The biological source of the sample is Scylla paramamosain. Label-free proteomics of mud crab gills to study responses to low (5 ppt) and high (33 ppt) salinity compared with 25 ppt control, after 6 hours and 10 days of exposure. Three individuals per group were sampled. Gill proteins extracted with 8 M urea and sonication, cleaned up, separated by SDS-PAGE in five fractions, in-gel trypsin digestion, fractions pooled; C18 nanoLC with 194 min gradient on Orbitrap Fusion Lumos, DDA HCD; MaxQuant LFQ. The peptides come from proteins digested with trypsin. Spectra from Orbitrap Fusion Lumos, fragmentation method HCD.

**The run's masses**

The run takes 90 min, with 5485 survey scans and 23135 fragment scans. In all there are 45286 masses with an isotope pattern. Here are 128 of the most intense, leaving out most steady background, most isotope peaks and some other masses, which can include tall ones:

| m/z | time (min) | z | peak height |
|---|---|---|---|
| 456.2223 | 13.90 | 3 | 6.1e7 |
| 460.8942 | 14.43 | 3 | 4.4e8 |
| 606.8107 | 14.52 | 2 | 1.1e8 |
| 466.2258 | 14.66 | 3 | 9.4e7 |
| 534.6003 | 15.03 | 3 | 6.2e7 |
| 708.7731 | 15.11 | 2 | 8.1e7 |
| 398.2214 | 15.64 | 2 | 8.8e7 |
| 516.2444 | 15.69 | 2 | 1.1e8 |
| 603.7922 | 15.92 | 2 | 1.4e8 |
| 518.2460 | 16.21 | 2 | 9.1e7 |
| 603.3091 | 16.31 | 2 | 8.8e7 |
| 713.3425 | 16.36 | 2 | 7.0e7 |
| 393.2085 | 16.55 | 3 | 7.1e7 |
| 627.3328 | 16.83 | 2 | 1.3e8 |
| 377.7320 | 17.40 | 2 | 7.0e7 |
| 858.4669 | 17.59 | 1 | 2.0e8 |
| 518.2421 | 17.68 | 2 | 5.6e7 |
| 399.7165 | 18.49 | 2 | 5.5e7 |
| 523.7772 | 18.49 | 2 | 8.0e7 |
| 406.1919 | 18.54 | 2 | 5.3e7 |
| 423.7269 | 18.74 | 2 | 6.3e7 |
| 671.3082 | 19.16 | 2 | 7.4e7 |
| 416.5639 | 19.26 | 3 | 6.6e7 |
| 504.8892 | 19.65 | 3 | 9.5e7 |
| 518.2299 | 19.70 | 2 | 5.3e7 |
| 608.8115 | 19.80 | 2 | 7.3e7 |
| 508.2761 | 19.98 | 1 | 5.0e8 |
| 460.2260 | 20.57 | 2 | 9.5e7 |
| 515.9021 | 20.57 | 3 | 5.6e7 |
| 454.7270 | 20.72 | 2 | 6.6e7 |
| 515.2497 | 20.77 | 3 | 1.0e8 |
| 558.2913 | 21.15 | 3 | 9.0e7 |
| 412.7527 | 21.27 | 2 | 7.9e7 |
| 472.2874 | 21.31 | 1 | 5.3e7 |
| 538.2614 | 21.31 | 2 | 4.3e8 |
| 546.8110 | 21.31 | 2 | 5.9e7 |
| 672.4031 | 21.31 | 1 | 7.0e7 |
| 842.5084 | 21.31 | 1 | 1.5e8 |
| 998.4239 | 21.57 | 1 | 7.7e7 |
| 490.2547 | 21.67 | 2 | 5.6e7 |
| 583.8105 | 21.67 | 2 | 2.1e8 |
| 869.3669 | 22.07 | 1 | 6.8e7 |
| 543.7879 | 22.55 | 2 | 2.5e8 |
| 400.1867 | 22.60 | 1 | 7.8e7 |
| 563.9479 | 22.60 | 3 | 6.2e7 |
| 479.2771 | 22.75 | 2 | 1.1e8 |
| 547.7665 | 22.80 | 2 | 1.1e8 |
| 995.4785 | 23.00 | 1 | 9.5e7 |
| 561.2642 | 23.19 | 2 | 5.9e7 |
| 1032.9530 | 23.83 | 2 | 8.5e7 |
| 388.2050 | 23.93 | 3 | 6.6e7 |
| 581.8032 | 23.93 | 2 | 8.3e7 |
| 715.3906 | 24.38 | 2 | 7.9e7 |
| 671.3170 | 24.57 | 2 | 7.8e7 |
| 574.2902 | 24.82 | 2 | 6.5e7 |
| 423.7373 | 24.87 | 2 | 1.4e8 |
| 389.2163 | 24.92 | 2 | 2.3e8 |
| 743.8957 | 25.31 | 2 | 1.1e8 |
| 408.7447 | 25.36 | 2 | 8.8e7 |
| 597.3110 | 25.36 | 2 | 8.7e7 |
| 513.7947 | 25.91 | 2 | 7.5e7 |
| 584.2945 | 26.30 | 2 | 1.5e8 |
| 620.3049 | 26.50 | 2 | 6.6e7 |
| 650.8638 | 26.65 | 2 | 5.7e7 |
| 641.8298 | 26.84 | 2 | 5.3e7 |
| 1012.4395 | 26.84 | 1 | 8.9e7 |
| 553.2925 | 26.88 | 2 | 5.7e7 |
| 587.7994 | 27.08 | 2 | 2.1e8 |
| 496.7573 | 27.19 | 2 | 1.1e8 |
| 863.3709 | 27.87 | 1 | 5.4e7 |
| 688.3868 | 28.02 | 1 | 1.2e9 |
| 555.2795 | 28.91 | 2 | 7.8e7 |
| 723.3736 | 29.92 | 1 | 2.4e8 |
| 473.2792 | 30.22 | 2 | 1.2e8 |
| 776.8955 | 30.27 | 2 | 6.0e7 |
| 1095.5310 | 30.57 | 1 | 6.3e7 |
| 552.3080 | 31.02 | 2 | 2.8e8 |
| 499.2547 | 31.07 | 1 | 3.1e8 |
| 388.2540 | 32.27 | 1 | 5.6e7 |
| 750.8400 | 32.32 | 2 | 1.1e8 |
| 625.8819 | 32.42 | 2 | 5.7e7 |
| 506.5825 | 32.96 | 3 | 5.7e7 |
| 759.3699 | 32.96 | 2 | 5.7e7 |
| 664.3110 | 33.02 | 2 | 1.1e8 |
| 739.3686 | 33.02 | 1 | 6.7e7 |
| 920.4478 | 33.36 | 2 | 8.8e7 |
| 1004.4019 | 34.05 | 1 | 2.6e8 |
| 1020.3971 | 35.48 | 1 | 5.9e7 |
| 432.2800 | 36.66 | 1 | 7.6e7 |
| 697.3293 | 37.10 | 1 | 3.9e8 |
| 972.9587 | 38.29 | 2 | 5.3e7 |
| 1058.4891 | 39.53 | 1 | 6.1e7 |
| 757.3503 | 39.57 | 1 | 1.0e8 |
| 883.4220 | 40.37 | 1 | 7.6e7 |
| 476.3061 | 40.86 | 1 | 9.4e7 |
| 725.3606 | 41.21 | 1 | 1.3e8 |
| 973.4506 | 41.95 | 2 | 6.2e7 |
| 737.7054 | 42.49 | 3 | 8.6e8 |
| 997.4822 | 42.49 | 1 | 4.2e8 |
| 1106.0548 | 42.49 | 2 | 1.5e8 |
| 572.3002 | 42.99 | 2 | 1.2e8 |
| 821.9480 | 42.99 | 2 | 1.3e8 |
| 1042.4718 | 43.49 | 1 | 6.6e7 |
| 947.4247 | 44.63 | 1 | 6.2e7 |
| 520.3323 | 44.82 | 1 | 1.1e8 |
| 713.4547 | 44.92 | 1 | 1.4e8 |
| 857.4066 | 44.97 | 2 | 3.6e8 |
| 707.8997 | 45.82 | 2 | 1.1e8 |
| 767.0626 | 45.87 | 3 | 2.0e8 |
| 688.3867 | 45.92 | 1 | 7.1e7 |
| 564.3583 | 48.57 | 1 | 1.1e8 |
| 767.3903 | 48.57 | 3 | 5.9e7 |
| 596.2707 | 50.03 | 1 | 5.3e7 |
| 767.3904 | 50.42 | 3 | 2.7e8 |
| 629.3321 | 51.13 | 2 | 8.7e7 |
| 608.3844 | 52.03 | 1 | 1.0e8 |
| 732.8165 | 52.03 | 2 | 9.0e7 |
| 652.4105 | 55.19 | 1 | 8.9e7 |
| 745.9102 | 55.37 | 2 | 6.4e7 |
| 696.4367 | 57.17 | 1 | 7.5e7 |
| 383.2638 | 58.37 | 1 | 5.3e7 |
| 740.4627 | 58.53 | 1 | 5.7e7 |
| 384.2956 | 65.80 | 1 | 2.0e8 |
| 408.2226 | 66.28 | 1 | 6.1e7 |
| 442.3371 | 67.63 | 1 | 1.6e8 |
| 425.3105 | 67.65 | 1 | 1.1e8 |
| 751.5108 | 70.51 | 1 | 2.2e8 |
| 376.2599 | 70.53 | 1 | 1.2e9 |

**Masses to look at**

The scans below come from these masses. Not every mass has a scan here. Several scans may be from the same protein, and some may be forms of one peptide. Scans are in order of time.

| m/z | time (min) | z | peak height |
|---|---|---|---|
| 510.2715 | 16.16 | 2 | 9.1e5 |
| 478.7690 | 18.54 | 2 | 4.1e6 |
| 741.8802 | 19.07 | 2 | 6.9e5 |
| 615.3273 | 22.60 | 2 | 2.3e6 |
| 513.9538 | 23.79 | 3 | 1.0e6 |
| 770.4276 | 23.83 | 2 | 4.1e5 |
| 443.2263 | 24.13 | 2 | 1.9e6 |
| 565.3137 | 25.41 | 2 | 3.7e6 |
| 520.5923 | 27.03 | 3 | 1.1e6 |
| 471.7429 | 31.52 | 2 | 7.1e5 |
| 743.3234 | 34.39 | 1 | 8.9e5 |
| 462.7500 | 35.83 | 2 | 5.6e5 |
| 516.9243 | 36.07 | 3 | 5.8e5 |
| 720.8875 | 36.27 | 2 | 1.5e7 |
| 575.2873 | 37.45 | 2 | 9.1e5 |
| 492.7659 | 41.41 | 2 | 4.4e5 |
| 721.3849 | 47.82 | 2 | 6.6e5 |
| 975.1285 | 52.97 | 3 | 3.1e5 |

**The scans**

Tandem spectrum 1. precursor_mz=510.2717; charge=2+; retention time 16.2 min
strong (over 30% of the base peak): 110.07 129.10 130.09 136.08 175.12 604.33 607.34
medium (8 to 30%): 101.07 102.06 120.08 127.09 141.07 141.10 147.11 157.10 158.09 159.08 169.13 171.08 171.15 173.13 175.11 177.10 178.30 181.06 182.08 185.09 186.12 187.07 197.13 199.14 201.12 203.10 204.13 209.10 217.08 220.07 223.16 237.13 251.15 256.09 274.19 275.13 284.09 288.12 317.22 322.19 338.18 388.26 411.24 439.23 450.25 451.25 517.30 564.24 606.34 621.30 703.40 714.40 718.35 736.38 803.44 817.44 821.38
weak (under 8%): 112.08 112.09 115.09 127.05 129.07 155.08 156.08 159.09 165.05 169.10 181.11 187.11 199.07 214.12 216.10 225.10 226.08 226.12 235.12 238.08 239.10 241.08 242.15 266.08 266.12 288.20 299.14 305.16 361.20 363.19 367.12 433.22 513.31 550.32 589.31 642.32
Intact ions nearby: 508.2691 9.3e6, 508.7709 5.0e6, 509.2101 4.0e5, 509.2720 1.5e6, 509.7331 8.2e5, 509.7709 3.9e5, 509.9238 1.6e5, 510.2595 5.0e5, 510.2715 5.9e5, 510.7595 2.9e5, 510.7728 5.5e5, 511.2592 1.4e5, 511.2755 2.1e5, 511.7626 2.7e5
Assignments: 130.09 y1-NH3, 604.33 y6, 129.10 y1-H2O, 175.11 a2, 204.13 y2, 317.22 y3, 186.12 y2-H2O, 817.44 y8, 203.10 b2, 388.26 y4, 102.06 Imm-E, 185.09 b2-H2O, 703.40 y7, 147.11 y1, 517.30 y5, 299.14 b3-H2O, 187.11 y2-NH3
Best candidate: TTNVSEALGK
How sure: 99%
From: Prostaglandin reductase 1 (O3P69_013575, A0AAW0SNL2)

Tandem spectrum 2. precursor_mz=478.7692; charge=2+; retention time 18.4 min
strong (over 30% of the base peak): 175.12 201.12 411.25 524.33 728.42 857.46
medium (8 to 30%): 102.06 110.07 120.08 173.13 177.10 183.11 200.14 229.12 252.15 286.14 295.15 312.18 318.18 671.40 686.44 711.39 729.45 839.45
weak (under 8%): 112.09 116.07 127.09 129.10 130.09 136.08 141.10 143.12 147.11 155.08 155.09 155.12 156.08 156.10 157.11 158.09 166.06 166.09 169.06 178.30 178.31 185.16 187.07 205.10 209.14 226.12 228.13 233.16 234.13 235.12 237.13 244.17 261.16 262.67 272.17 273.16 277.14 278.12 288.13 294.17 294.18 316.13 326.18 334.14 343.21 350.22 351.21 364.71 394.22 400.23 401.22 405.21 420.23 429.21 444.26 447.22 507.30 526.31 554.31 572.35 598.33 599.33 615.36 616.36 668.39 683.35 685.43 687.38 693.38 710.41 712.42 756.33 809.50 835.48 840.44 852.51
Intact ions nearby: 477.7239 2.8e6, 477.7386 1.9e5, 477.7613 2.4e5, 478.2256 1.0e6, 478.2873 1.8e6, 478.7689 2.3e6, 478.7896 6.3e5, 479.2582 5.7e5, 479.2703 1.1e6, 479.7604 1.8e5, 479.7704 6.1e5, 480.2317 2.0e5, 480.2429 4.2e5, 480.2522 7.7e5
Assignments: 728.42 y6, 201.12 a2, 857.46 y7, 175.12 y1, 524.33 y4, 411.25 y3, 312.18 y2, 229.12 b2, 295.15 y2-NH3, 110.07 Imm-H, 120.08 Imm-F, 286.14 b3, 671.40 y5, 318.18 int(GFL), 102.06 Imm-E, 711.39 y6-NH3, 177.10 int(GF-CO), 839.45 y7-H2O, 394.22 y3-NH3, 334.14 int(EGF), 158.09 y1-NH3, 237.13 int(VH), 205.10 int(GF), 187.07 int(EG), 507.30 y4-NH3, 420.23 y7-H2O++, 840.44 y7-NH3, 112.09 Imm-R-NH3, 169.06 int(EG-H2O), 233.16 int(FL-CO), 294.17 y2-H2O, 262.67 y4++, 350.22 int(LVH), 209.14 int(VH-CO), 157.11 y1-H2O, 364.71 y6++, 447.22 int(EGFL), 261.16 int(FL), 316.13 int(EGF-H2O)
Best candidate: VEGFLVHR
How sure: 99%
From: Prostaglandin reductase 1 (O3P69_013575, A0AAW0SNL2)

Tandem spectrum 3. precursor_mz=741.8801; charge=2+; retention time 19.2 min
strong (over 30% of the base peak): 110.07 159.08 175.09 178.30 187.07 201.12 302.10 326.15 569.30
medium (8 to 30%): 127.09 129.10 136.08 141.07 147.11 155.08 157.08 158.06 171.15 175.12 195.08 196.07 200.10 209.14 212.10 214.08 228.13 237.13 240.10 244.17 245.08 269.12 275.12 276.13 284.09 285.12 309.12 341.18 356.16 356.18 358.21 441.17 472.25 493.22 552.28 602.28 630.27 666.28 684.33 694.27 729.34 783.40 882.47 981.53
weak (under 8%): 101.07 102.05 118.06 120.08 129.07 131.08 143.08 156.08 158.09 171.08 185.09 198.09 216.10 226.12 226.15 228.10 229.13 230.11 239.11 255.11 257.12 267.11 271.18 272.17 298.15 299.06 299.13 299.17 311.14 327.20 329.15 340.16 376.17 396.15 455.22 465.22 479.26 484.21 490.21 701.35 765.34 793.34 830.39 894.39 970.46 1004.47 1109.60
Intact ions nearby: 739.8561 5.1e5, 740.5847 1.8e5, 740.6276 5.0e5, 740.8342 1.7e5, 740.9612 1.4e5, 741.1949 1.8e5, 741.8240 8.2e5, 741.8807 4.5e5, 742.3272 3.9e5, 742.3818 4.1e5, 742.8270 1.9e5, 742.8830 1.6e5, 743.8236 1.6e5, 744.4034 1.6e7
Assignments: 569.30 y5, 326.15 int(PNN), 212.10 int(SAA-H2O), 552.28 y5-NH3, 244.17 y2, 358.21 y3, 214.08 b3-H2O, 341.18 y3-NH3, 129.10 y1-H2O, 684.33 y6, 882.47 y8, 285.12 b4-H2O, 228.13 int(GAV), 783.40 y7, 981.53 y9, 441.17 int(DPNN), 200.10 int(AAG), 356.16 b5-H2O, 472.25 y4, 147.11 y1, 230.11 int(SAA), 455.22 y4-NH3, 1109.60 y11, 484.21 b7-H2O, 226.15 y2-H2O, 327.20 int(GAVV), 299.17 int(AGAV)
Best candidate: GSSAAGAVVVDPNNPK
How sure: 99%
From: Rho GDP-dissociation inhibitor 3 (O3P69_002348, A0AAW0V6U8)

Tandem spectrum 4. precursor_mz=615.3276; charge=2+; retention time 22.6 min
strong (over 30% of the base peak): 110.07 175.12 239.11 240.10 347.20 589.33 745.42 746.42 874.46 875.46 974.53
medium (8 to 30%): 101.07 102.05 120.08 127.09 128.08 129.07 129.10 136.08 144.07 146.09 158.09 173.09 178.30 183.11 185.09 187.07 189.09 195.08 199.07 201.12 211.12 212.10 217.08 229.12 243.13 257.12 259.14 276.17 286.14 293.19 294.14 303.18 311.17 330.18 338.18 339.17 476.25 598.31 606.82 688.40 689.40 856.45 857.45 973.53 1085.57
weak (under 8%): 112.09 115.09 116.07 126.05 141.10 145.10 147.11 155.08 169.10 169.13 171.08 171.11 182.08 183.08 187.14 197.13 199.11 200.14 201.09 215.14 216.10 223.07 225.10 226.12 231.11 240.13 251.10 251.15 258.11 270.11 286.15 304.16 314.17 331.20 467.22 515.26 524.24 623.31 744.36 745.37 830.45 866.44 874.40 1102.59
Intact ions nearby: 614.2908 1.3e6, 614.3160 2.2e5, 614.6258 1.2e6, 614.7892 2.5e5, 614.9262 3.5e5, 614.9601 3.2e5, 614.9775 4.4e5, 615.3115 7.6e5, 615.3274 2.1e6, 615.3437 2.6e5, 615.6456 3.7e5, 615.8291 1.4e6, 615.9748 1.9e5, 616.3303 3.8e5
Assignments: 175.12 y1, 240.10 b2-NH3, 745.42 y7, 239.11 b2-H2O, 874.46 y8, 589.33 y5, 347.20 y3, 973.53 y9, 286.14 int(VEG), 339.17 b3-NH3, 476.25 y4, 158.09 y1-NH3, 257.12 b2, 101.07 a1, 259.14 y2-NH3, 338.18 b3-H2O, 102.05 Imm-E, 276.17 y2, 330.18 y3-NH3, 856.45 y8-H2O, 688.40 y6, 112.09 Imm-R-NH3, 524.24 b5-H2O, 623.31 b6-H2O, 467.22 b4-H2O, 314.17 int(LEA)
Best candidate: QQVEGVLEATR
How sure: 99%
From: MICOS complex subunit (O3P69_005632, A0AAW0UAA2)

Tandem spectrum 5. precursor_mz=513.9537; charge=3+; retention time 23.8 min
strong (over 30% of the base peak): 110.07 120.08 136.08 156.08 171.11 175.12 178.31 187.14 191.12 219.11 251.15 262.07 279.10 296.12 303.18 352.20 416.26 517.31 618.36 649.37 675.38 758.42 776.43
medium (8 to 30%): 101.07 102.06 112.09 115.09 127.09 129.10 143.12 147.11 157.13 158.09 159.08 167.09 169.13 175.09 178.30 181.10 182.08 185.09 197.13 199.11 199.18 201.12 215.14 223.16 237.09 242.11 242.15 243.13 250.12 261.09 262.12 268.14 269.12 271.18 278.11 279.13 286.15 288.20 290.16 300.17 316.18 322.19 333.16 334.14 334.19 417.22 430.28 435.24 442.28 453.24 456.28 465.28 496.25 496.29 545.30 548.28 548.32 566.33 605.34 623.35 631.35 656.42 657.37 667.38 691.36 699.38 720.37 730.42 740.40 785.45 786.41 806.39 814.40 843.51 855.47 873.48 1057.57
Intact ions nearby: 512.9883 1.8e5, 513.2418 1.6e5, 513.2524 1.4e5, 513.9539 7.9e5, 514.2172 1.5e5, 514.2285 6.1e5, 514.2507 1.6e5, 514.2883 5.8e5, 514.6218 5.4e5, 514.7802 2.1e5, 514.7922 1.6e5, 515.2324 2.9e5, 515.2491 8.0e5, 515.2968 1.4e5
Assignments: 110.07 Imm-H, 175.12 y1, 675.38 y6, 352.20 b3, 187.14 a2, 517.31 y4, 251.15 int(IH), 416.26 y3, 758.42 y7-H2O, 776.43 y7, 303.18 y2, 618.36 y5, 171.11 int(TP-CO), 649.37 b6-H2O, 657.37 y6-H2O, 286.15 y2-NH3, 223.16 int(IH-CO), 855.47 y8-H2O, 465.28 b4, 215.14 b2, 548.32 b5-H2O, 158.09 y1-NH3, 667.38 b6, 453.24 int(HLTT), 197.13 b2-H2O, 566.33 b5, 1057.57 y10-H2O, 199.11 int(TP), 101.07 Imm-Q, 159.08 int(TG), 242.15 int(IQ), 873.48 y8, 112.09 Imm-R-NH3, 181.10 int(TP-H2O)
Best candidate: TIHLTTPTGTTIQR
How sure: 99%
From: Alpha-2-macroglobulin (a2m, S6DEP8)

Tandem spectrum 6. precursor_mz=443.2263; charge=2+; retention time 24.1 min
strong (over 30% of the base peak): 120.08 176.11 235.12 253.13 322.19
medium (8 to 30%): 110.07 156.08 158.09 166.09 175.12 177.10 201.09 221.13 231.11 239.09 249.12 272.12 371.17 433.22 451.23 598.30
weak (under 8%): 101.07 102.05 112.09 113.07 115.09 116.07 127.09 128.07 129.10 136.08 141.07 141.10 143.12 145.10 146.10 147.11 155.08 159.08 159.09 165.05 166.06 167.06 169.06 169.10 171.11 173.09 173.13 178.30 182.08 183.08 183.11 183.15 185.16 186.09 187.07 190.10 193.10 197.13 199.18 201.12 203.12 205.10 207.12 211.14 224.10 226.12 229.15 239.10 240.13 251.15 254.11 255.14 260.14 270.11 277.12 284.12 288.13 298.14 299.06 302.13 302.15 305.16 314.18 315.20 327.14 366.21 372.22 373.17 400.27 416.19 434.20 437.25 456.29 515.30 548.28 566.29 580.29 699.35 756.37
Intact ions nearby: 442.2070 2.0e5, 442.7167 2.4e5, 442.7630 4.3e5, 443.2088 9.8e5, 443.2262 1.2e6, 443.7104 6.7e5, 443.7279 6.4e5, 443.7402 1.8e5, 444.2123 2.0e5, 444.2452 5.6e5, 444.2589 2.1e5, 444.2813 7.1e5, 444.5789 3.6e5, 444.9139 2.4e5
Assignments: 120.08 Imm-F, 253.13 y2, 235.12 y2-H2O, 156.08 y1, 221.13 a2, 110.07 Imm-H, 231.11 b2-H2O, 249.12 b2, 272.12 int(AEA), 102.05 Imm-E, 302.13 int(TAE), 437.25 y4, 302.15 b3-H2O, 566.29 y5, 254.11 int(AEA-H2O), 373.17 int(TAEA), 366.21 y3, 284.12 int(TAE-H2O), 548.28 y5-H2O
Best candidate: FTAEALPH
How sure: 99%
From: Prostaglandin reductase 1 (O3P69_013575, A0AAW0SNL2)

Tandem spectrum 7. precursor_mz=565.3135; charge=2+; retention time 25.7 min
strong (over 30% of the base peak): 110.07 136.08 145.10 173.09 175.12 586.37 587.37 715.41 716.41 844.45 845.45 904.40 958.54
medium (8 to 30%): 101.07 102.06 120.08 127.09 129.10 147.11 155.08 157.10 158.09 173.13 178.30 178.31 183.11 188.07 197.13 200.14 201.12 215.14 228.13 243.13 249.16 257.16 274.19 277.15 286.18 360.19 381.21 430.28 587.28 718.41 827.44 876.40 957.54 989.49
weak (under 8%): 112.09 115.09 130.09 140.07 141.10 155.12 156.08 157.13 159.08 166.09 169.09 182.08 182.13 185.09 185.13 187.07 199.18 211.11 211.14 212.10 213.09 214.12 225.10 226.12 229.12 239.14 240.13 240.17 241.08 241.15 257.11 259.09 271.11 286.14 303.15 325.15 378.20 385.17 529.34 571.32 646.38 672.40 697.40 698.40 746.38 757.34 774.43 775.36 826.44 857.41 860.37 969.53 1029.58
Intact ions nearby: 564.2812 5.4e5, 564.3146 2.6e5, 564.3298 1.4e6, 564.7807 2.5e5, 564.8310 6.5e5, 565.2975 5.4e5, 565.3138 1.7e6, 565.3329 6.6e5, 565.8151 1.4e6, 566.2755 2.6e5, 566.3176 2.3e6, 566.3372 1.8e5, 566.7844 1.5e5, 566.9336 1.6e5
Assignments: 145.10 a2, 173.09 b2, 175.12 y1, 586.37 y6, 715.41 y7, 844.45 y8, 430.28 y4, 102.06 Imm-E, 257.16 y2-NH3, 274.19 y2, 155.08 b2-H2O, 158.09 y1-NH3, 286.18 b3, 957.54 y9, 826.44 y8-H2O, 529.34 y5, 112.09 Imm-R-NH3, 214.12 int(GVG), 286.14 int(EGV), 697.40 y7-H2O
Best candidate: TALEEGVGVVR
How sure: 99%
From: MICOS complex subunit (O3P69_005632, A0AAW0UAA2)

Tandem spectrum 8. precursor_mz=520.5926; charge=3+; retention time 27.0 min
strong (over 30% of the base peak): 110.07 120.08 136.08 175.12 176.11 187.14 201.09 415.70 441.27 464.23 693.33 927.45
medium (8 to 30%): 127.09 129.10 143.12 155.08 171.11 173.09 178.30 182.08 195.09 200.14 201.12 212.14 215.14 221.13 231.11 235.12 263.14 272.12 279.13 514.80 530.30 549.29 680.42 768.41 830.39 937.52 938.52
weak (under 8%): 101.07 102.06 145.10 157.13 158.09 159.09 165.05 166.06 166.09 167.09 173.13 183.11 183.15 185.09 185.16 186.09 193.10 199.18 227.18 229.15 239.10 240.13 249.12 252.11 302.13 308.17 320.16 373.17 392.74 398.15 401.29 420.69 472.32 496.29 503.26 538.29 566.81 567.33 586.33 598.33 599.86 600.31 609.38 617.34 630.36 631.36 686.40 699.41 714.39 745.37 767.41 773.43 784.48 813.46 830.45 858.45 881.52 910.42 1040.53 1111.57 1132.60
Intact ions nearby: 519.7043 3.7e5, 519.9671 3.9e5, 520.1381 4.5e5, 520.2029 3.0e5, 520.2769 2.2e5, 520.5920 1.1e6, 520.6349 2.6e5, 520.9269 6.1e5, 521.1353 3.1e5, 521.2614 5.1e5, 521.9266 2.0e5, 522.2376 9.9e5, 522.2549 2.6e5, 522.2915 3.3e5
Relative to scan 6, the neutral mass is about 674.32 Da heavier. The peaks in common include scan 6's b2. Shifted by that mass: that scan's y1 to 830.39 (y7 here), y2 to 927.45 (y8 here), y3 to 1040.53 (y9 here), y4 to 1111.57 (y10 here).
Assignments: 927.45 y8, 120.08 Imm-F, 110.07 Imm-H, 175.12 y1, 464.23 y8++, 415.70 y7++, 693.33 y6, 272.12 int(AEA), 221.13 a2, 830.39 y7, 231.11 b2-H2O, 530.30 y5, 302.13 int(TAE), 910.42 y8-NH3, 249.12 b2, 1040.53 y9, 320.16 b3, 1111.57 y10, 158.09 y1-NH3, 373.17 int(TAEA), 102.06 Imm-E, 398.15 int(PHM[+31.9898])
Best candidate: FTAEALPHM[+31.9898]ANLGR
How sure: 90%
From: Prostaglandin reductase 1 (O3P69_013575, A0AAW0SNL2)

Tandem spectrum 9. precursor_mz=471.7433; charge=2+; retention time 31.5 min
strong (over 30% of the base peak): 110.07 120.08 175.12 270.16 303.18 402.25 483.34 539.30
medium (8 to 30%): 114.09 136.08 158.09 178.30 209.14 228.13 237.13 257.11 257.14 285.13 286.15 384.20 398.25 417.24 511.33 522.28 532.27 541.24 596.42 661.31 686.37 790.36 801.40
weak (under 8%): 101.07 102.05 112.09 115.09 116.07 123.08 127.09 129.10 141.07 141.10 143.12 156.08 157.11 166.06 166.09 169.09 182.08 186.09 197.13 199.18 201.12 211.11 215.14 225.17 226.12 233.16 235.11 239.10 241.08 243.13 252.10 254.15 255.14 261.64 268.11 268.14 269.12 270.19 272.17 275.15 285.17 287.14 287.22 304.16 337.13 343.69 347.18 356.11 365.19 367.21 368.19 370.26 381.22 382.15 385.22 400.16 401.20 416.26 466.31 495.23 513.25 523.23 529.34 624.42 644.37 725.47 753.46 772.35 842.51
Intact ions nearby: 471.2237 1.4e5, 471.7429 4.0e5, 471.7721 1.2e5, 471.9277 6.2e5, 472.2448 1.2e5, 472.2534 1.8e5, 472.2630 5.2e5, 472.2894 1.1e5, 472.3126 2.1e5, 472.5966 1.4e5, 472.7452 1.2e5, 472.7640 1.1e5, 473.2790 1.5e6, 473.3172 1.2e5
Assignments: 120.08 Imm-F, 402.25 y3, 110.07 Imm-H, 539.30 y4, 175.12 y1, 270.16 y4++, 303.18 y2, 686.37 y5, 285.13 int(FH), 237.13 int(HV), 286.15 y2-NH3, 209.14 int(HV-CO), 114.09 a1, 158.09 y1-NH3, 522.28 y4-NH3, 257.11 b2, 228.13 int(VQ), 801.40 y6, 541.24 b4, 384.20 int(FHV), 257.14 int(FH-CO), 239.10 b2-H2O, 343.69 y5++, 385.22 y3-NH3, 400.16 int(DFH), 112.09 Imm-R-NH3, 513.25 a4, 157.11 y1-H2O, 101.07 Imm-Q, 285.17 y2-H2O, 401.20 y6++, 523.23 b4-H2O, 365.19 int(HVQ), 261.64 y4-NH3++
Best candidate: [+27.9949]-IDFHVQR
How sure: 90%
From: Rho GDP-dissociation inhibitor 3 (O3P69_002348, A0AAW0V6U8)

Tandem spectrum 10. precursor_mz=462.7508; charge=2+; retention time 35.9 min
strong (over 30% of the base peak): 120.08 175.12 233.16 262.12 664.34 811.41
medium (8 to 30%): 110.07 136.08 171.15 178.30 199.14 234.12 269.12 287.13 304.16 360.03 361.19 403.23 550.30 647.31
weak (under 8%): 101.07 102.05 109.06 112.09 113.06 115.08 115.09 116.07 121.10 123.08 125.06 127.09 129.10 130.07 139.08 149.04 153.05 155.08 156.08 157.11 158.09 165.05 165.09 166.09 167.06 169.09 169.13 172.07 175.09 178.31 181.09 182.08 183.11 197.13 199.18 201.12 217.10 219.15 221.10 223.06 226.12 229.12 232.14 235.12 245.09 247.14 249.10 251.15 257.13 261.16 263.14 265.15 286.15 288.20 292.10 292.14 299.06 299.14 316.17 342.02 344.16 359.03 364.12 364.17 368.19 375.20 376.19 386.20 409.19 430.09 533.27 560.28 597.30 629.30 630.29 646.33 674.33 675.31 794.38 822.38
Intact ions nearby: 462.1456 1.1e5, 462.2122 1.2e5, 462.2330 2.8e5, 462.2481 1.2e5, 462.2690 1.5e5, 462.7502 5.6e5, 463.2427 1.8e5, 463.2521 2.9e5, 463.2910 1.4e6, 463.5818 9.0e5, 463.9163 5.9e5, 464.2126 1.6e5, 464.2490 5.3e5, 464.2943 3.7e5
Assignments: 120.08 Imm-F, 664.34 y5, 175.12 y1, 233.16 a2, 811.41 y6, 262.12 int(FN), 550.30 y4, 647.31 y5-NH3, 234.12 int(FN-CO), 403.23 y3, 304.16 y2, 287.13 y2-NH3, 361.19 int(NFV), 409.19 int(FNF), 158.09 y1-NH3, 794.38 y6-NH3, 386.20 y3-NH3, 229.12 int(VE), 261.16 b2, 219.15 int(FV-CO), 201.12 int(VE-CO), 533.27 y4-NH3, 112.09 Imm-R-NH3, 247.14 int(FV), 102.05 Imm-E, 375.20 b3, 286.15 y2-H2O, 157.11 y1-H2O, 646.33 y5-H2O, 376.19 int(FVE)
Best candidate: LFNFVER
How sure: 99%
From: Alpha-2-macroglobulin (a2m, S6DEP8)

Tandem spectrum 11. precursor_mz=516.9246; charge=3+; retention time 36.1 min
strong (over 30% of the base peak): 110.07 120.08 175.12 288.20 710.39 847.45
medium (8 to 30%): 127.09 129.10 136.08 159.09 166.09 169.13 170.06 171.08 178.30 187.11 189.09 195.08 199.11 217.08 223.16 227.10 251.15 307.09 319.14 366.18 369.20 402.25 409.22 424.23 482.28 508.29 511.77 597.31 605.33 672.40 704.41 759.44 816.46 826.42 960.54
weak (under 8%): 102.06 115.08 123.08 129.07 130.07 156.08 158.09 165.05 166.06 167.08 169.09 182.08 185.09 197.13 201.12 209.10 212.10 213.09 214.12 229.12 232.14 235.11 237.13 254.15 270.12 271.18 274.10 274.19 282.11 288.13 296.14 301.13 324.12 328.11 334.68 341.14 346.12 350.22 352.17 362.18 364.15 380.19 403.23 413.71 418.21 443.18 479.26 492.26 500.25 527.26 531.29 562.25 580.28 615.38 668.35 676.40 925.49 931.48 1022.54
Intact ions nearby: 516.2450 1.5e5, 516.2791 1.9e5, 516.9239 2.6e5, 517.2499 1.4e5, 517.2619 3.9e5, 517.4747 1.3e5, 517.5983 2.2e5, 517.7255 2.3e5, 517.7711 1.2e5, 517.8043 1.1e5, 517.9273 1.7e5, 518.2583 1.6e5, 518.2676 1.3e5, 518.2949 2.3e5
Assignments: 110.07 Imm-H, 319.14 y2, 136.08 Imm-Y, 195.08 b2-NH3, 159.09 Imm-W, 511.77 y9++, 826.42 y7, 409.22 int(GTHL), 182.08 y1, 212.10 b2, 418.21 y3, 324.12 b3-NH3, 1022.54 y9, 350.22 int(HLV), 296.14 int(GTH), 102.06 Imm-E, 531.29 y4, 925.49 y8, 668.35 y5, 492.26 int(PVGTH), 334.68 y5++, 341.14 b3, 254.15 int(PVG), 413.71 y7++, 301.13 y2-H2O
Best candidate: NPEWPVGTHLVHY
How sure: 99%
From: Prostaglandin reductase 1 (O3P69_013575, A0AAW0SNL2)

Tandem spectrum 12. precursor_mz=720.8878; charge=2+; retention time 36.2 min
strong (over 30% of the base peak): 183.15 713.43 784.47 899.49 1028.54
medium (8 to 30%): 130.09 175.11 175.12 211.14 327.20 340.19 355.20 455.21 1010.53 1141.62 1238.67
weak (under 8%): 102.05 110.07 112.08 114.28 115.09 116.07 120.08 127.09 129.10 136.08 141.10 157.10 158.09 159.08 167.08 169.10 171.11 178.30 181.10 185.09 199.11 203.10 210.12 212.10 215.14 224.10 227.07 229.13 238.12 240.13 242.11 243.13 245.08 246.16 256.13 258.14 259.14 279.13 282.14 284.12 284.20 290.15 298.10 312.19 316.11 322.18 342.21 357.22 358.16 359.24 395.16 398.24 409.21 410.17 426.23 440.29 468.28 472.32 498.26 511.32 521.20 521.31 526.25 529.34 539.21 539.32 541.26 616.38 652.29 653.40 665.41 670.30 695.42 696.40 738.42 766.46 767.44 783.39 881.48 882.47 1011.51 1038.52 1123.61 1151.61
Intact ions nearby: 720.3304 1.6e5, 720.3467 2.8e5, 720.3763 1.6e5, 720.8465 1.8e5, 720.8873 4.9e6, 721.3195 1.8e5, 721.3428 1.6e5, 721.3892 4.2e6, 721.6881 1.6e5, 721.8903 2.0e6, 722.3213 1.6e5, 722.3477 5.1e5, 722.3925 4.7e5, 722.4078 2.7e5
Assignments: 784.47 y8, 183.15 int(PI-CO), 713.43 y7, 1028.54 y10, 899.49 y9, 1141.62 y11, 211.14 int(PI), 1238.67 y12, 175.12 y1, 455.21 int(PIED), 1010.53 y10-H2O, 355.20 int(PSGL), 340.19 int(PIE), 175.11 a2, 696.40 y7-NH3, 616.38 y6, 529.34 y5, 468.28 int(PSGLI), 242.11 int(PSG), 246.16 y2, 539.32 int(PSGLIA), 282.14 b3-H2O, 767.44 y8-NH3, 185.09 b2-H2O, 358.16 int(IED), 238.12 int(APS-H2O), 203.10 b2, 359.24 y3, 766.46 y8-H2O, 695.42 y7-H2O, 229.13 y2-NH3, 243.13 int(IE), 158.09 y1-NH3, 526.25 int(PIEDA), 215.14 int(IE-CO), 342.21 y3-NH3, 882.47 y9-NH3, 245.08 int(ED), 224.10 int(PSG-H2O), 316.11 int(EDA), 357.22 y7++, 258.14 int(SGL), 472.32 y4, 881.48 y9-H2O, 171.11 int(GL), 181.10 int(TP-H2O), 312.19 int(TPI), 284.20 int(GLI), 256.13 int(APS), 199.11 int(TP), 141.10 int(AP-CO), 284.12 int(DAP), 240.13 int(SGL-H2O), 1011.51 y10-NH3, 169.10 int(AP), 102.05 Imm-E, 298.10 int(EDA-H2O), 1123.61 y11-H2O, 227.07 int(ED-H2O), 322.18 int(PIE-H2O)
Best candidate: TTPIEDAPSGLIAR
How sure: 99%
From: Rho GDP-dissociation inhibitor 3 (O3P69_002348, A0AAW0V6U8)

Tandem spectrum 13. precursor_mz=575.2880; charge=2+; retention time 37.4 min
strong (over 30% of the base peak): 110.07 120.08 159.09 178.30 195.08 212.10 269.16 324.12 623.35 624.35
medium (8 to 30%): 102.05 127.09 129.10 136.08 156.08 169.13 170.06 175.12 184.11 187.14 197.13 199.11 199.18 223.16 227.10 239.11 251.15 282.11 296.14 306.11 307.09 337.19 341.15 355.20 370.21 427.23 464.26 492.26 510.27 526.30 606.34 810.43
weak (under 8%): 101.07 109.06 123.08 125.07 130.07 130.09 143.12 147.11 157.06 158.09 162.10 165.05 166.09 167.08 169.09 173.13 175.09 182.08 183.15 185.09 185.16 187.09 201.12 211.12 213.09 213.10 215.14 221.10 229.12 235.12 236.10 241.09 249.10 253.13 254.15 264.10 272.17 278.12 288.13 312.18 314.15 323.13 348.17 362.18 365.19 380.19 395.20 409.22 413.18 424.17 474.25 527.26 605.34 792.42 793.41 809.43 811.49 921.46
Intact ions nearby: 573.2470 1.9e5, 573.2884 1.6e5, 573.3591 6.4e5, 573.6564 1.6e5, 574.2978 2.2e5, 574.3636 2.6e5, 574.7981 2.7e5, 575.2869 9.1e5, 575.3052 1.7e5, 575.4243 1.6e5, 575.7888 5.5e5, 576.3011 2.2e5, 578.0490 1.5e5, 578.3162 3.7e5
Against scan 11, this peptide measures about 399.19 Da lighter. Recurring here: that scan's b2 and b3. Shifted by that mass, divided by the ion's charge: that scan's y5 to 269.16 (y2 here), y7 to 427.23 (y4 here), y8 to 526.30 (y5 here), y9 to 623.35 (y6 here), y9++ to 312.18 (y6++ here).
Assignments: 110.07 Imm-H, 269.16 y2, 212.10 b2, 195.08 b2-NH3, 159.09 Imm-W, 623.35 y6, 324.12 b3-NH3, 341.15 b3, 427.23 y4, 251.15 y2-H2O, 492.26 int(PVGTH), 296.14 int(GTH), 526.30 y5, 102.05 Imm-E, 184.11 a2, 370.21 y3, 355.20 int(PVGT), 323.13 b3-H2O, 605.34 y6-H2O, 254.15 int(PVG), 409.22 y4-H2O, 312.18 y6++, 278.12 int(GTH-H2O), 395.20 int(VGTH), 809.43 y7, 413.18 int(PEW)
Best candidate: NPEWPVGTHL
How sure: 99%
From: Prostaglandin reductase 1 (O3P69_013575, A0AAW0SNL2)

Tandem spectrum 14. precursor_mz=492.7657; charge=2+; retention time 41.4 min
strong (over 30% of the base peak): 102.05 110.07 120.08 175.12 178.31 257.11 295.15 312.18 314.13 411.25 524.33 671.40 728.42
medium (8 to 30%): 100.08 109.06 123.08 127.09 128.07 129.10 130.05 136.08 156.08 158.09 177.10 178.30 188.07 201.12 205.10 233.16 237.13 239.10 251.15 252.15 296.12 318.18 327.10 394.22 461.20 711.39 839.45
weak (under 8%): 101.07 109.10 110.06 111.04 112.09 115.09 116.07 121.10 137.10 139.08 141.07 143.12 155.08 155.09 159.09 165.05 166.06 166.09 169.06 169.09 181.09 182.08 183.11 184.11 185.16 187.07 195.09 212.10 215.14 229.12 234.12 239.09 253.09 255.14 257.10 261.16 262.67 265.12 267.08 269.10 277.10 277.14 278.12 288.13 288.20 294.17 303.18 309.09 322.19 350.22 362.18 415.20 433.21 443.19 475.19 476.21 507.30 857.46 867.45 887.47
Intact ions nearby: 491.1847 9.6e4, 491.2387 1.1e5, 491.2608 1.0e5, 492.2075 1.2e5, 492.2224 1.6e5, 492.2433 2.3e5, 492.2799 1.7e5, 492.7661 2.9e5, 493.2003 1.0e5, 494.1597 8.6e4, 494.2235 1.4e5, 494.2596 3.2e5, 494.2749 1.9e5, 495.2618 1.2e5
Compared with scan 2, the neutral mass is about 27.99 Da heavier. The peaks in common include scan 2's y1, y2, y3, y4, y4++, y5, y6 and y7. Moved by the same mass: that scan's b2 to 257.11, b3 to 314.13.
Assignments: 175.12 y1, 524.33 y4, 728.42 y6, 120.08 Imm-F, 411.25 y3, 314.13 b3, 110.07 Imm-H, 257.11 b2, 102.05 Imm-E, 312.18 y2, 671.40 y5, 295.15 y2-NH3, 177.10 int(GF-CO), 239.10 b2-H2O, 100.08 a1, 205.10 int(GF), 318.18 int(GFL), 237.13 int(VH), 233.16 int(FL-CO), 296.12 b3-H2O, 711.39 y6-NH3, 158.09 y1-NH3, 394.22 y3-NH3, 839.45 y7-H2O, 461.20 b4, 128.07 b1, 294.17 y2-H2O, 857.46 y7, 507.30 y4-NH3, 262.67 y4++, 229.12 a2, 169.06 int(EG-H2O), 350.22 int(LVH), 112.09 Imm-R-NH3, 433.21 a4, 187.07 int(EG), 443.19 b4-H2O, 261.16 int(FL)
Best candidate: [+27.9949]-VEGFLVHR
How sure: 90%
From: Prostaglandin reductase 1 (O3P69_013575, A0AAW0SNL2)

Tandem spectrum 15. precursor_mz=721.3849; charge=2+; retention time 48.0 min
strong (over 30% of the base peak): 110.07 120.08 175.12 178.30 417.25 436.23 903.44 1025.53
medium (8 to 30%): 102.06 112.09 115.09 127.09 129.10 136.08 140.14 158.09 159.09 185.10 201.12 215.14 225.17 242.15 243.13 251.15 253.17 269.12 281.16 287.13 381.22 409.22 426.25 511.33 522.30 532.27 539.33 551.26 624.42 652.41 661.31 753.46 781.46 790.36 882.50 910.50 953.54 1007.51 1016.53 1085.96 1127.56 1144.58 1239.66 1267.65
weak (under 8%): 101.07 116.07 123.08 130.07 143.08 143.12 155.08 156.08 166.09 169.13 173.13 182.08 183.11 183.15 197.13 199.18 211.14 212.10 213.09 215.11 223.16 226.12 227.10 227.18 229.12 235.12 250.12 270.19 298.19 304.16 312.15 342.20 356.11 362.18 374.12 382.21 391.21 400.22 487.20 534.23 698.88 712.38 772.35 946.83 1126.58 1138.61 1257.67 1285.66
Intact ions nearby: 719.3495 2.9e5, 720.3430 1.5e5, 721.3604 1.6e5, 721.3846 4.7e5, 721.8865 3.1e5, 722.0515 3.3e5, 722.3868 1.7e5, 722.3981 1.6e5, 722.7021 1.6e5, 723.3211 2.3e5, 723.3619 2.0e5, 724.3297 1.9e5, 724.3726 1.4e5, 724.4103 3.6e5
Assignments: 1025.53 b8, 175.12 y1, 417.25 y3, 903.44 y7, 1016.53 y8, 781.46 b6, 409.22 b3-NH3, 790.36 y6, 281.16 b2-NH3, 185.10 b1, 158.09 y1-NH3, 1239.66 y10-H2O, 652.41 b5, 243.13 int(LE), 661.31 y5, 910.50 b7, 1127.56 y9-NH3, 511.33 a4, 522.30 b4-NH3, 882.50 a7, 539.33 b4, 287.13 y2-NH3, 532.27 y4, 215.14 int(LE-CO), 426.25 b3, 1144.58 y9, 112.09 Imm-R-NH3, 753.46 a6, 102.06 Imm-E, 201.12 int(DL-CO), 1007.51 b8-H2O, 1267.65 b10, 242.15 int(IQ), 624.42 a5, 270.19 a2, 304.16 y2, 101.07 Imm-Q, 1257.67 y10, 356.11 int(EED-H2O), 487.20 int(LEED), 298.19 b2, 712.38 p-H2O++, 199.18 int(LL-CO), 229.12 int(DL), 374.12 int(EED), 1126.58 y9-H2O, 1138.61 b9, 772.35 y6-H2O, 227.18 int(LL), 400.22 y3-NH3
Best candidate: [+27.9949]-RIQLLEEDLER
How sure: 90%
From: Tropomyosin (A0A6C0N3G5)

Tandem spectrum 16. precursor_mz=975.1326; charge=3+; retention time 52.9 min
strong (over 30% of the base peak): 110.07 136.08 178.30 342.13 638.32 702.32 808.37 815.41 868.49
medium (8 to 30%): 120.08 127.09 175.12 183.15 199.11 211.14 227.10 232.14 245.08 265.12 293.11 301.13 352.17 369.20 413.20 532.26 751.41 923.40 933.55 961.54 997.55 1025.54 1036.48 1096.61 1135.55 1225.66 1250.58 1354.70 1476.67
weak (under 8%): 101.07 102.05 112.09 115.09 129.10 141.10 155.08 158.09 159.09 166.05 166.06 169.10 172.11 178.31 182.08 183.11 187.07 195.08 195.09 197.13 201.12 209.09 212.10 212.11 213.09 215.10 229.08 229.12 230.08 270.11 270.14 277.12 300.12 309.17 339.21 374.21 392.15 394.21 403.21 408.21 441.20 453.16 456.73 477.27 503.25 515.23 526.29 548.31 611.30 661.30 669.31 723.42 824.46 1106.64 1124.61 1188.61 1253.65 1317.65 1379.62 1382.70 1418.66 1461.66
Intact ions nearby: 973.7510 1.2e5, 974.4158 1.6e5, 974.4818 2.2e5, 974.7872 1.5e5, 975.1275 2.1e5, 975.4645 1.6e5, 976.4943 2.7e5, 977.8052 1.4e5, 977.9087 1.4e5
Assignments: 815.41 b7, 702.32 b6, 136.08 Imm-Y, 808.37 y6, 638.32 b6-CH4SO, 342.13 int(PED), 110.07 Imm-H, 1025.54 b9, 175.12 y1, 1036.48 y8, 532.26 y4, 923.40 y7, 997.55 a9, 1135.55 y9, 1476.67 y12, 183.15 int(LP-CO), 120.08 Imm-F, 227.10 int(EP), 245.08 int(ED), 751.41 b7-CH4SO, 265.12 int(YE-CO), 1250.58 y10, 199.11 int(EP-CO), 232.14 y2, 352.17 y3-NH3, 961.54 b9-CH4SO, 293.11 int(YE), 301.13 int(YH), 413.20 int(PSDL), 369.20 y3, 211.14 int(LP), 102.05 Imm-E, 1253.65 b11-CH4SO, 441.20 int(PEDV), 456.73 b8++, 1382.70 b12-CH4SO, 661.30 y5, 195.09 int(HG), 1379.62 y11, 339.21 b3-CH4SO, 215.10 int(DV), 158.09 y1-NH3, 201.12 int(DL-CO), 300.12 int(PSD), 183.11 b2-CH4SO, 229.12 int(DL), 408.21 b7++, 392.15 int(DFE), 1317.65 b11, 669.31 int(PEDVLD), 209.09 int(EP-H2O), 515.23 y4-NH3, 112.09 Imm-R-NH3, 277.12 int(FE), 503.25 int(PIYE), 374.21 int(PIY), 403.21 b3, 1188.61 b10, 1124.61 b10-CH4SO
Best candidate: M[+15.9949]VRPSDLPIYEEPEDVLDFEYHGR picked at isotope +1
How sure: 90%
From: MICOS complex subunit (O3P69_005632, A0AAW0UAA2)

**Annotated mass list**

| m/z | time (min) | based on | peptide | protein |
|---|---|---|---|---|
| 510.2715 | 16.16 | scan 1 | TTNVSEALGK | Prostaglandin reductase 1 (A0AAW0SNL2) |
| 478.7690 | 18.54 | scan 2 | VEGFLVHR | Prostaglandin reductase 1 (A0AAW0SNL2) |
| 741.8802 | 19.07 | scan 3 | GSSAAGAVVVDPNNPK | Rho GDP-dissociation inhibitor 3 (A0AAW0V6U8) |
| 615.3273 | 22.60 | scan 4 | QQVEGVLEATR | MICOS complex subunit (A0AAW0UAA2) |
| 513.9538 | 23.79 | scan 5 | TIHLTTPTGTTIQR | a2m |
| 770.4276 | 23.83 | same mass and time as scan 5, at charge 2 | TIHLTTPTGTTIQR | a2m |
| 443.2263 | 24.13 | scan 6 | FTAEALPH | Prostaglandin reductase 1 (A0AAW0SNL2) |
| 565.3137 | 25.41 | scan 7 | TALEEGVGVVR | MICOS complex subunit (A0AAW0UAA2) |
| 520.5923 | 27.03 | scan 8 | FTAEALPHM[+31.9898]ANLGR | Prostaglandin reductase 1 (A0AAW0SNL2) |
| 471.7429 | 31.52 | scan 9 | [+27.9949]-IDFHVQR | Rho GDP-dissociation inhibitor 3 (A0AAW0V6U8) |
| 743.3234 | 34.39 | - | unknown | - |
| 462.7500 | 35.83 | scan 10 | LFNFVER | a2m |
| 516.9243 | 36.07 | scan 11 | NPEWPVGTHLVHY | Prostaglandin reductase 1 (A0AAW0SNL2) |
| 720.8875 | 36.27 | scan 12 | TTPIEDAPSGLIAR | Rho GDP-dissociation inhibitor 3 (A0AAW0V6U8) |
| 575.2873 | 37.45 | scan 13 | NPEWPVGTHL | Prostaglandin reductase 1 (A0AAW0SNL2) |
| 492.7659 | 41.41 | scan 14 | [+27.9949]-VEGFLVHR | Prostaglandin reductase 1 (A0AAW0SNL2) |
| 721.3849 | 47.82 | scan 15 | [+27.9949]-RIQLLEEDLER | Tropomyosin (A0A6C0N3G5) |
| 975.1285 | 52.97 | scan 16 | M[+15.9949]VRPSDLPIYEEPEDVLDFEYHGR picked at isotope +1 | MICOS complex subunit (A0AAW0UAA2) |

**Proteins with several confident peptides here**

- Scans 1, 2, 6, 8, 11, 13 and 14: 6 peptides of Prostaglandin reductase 1 (O3P69_013575, A0AAW0SNL2). These scans cover residues 76-88, 200-209, 226-239 and 275-282 of its 336 residues.
- Scans 3, 9 and 12: 3 peptides of Rho GDP-dissociation inhibitor 3 (O3P69_002348, A0AAW0V6U8). These scans cover residues 75-90, 135-141 and 180-193 of its 224 residues.
- Scans 4, 7 and 16: 3 peptides of MICOS complex subunit (O3P69_005632, A0AAW0UAA2). These scans cover residues 51-74 and 77-98 of its 1676 residues.
- Scans 5 and 10: 2 peptides of Alpha-2-macroglobulin (a2m, S6DEP8). These scans cover residues 208-221 and 616-622 of its 1495 residues.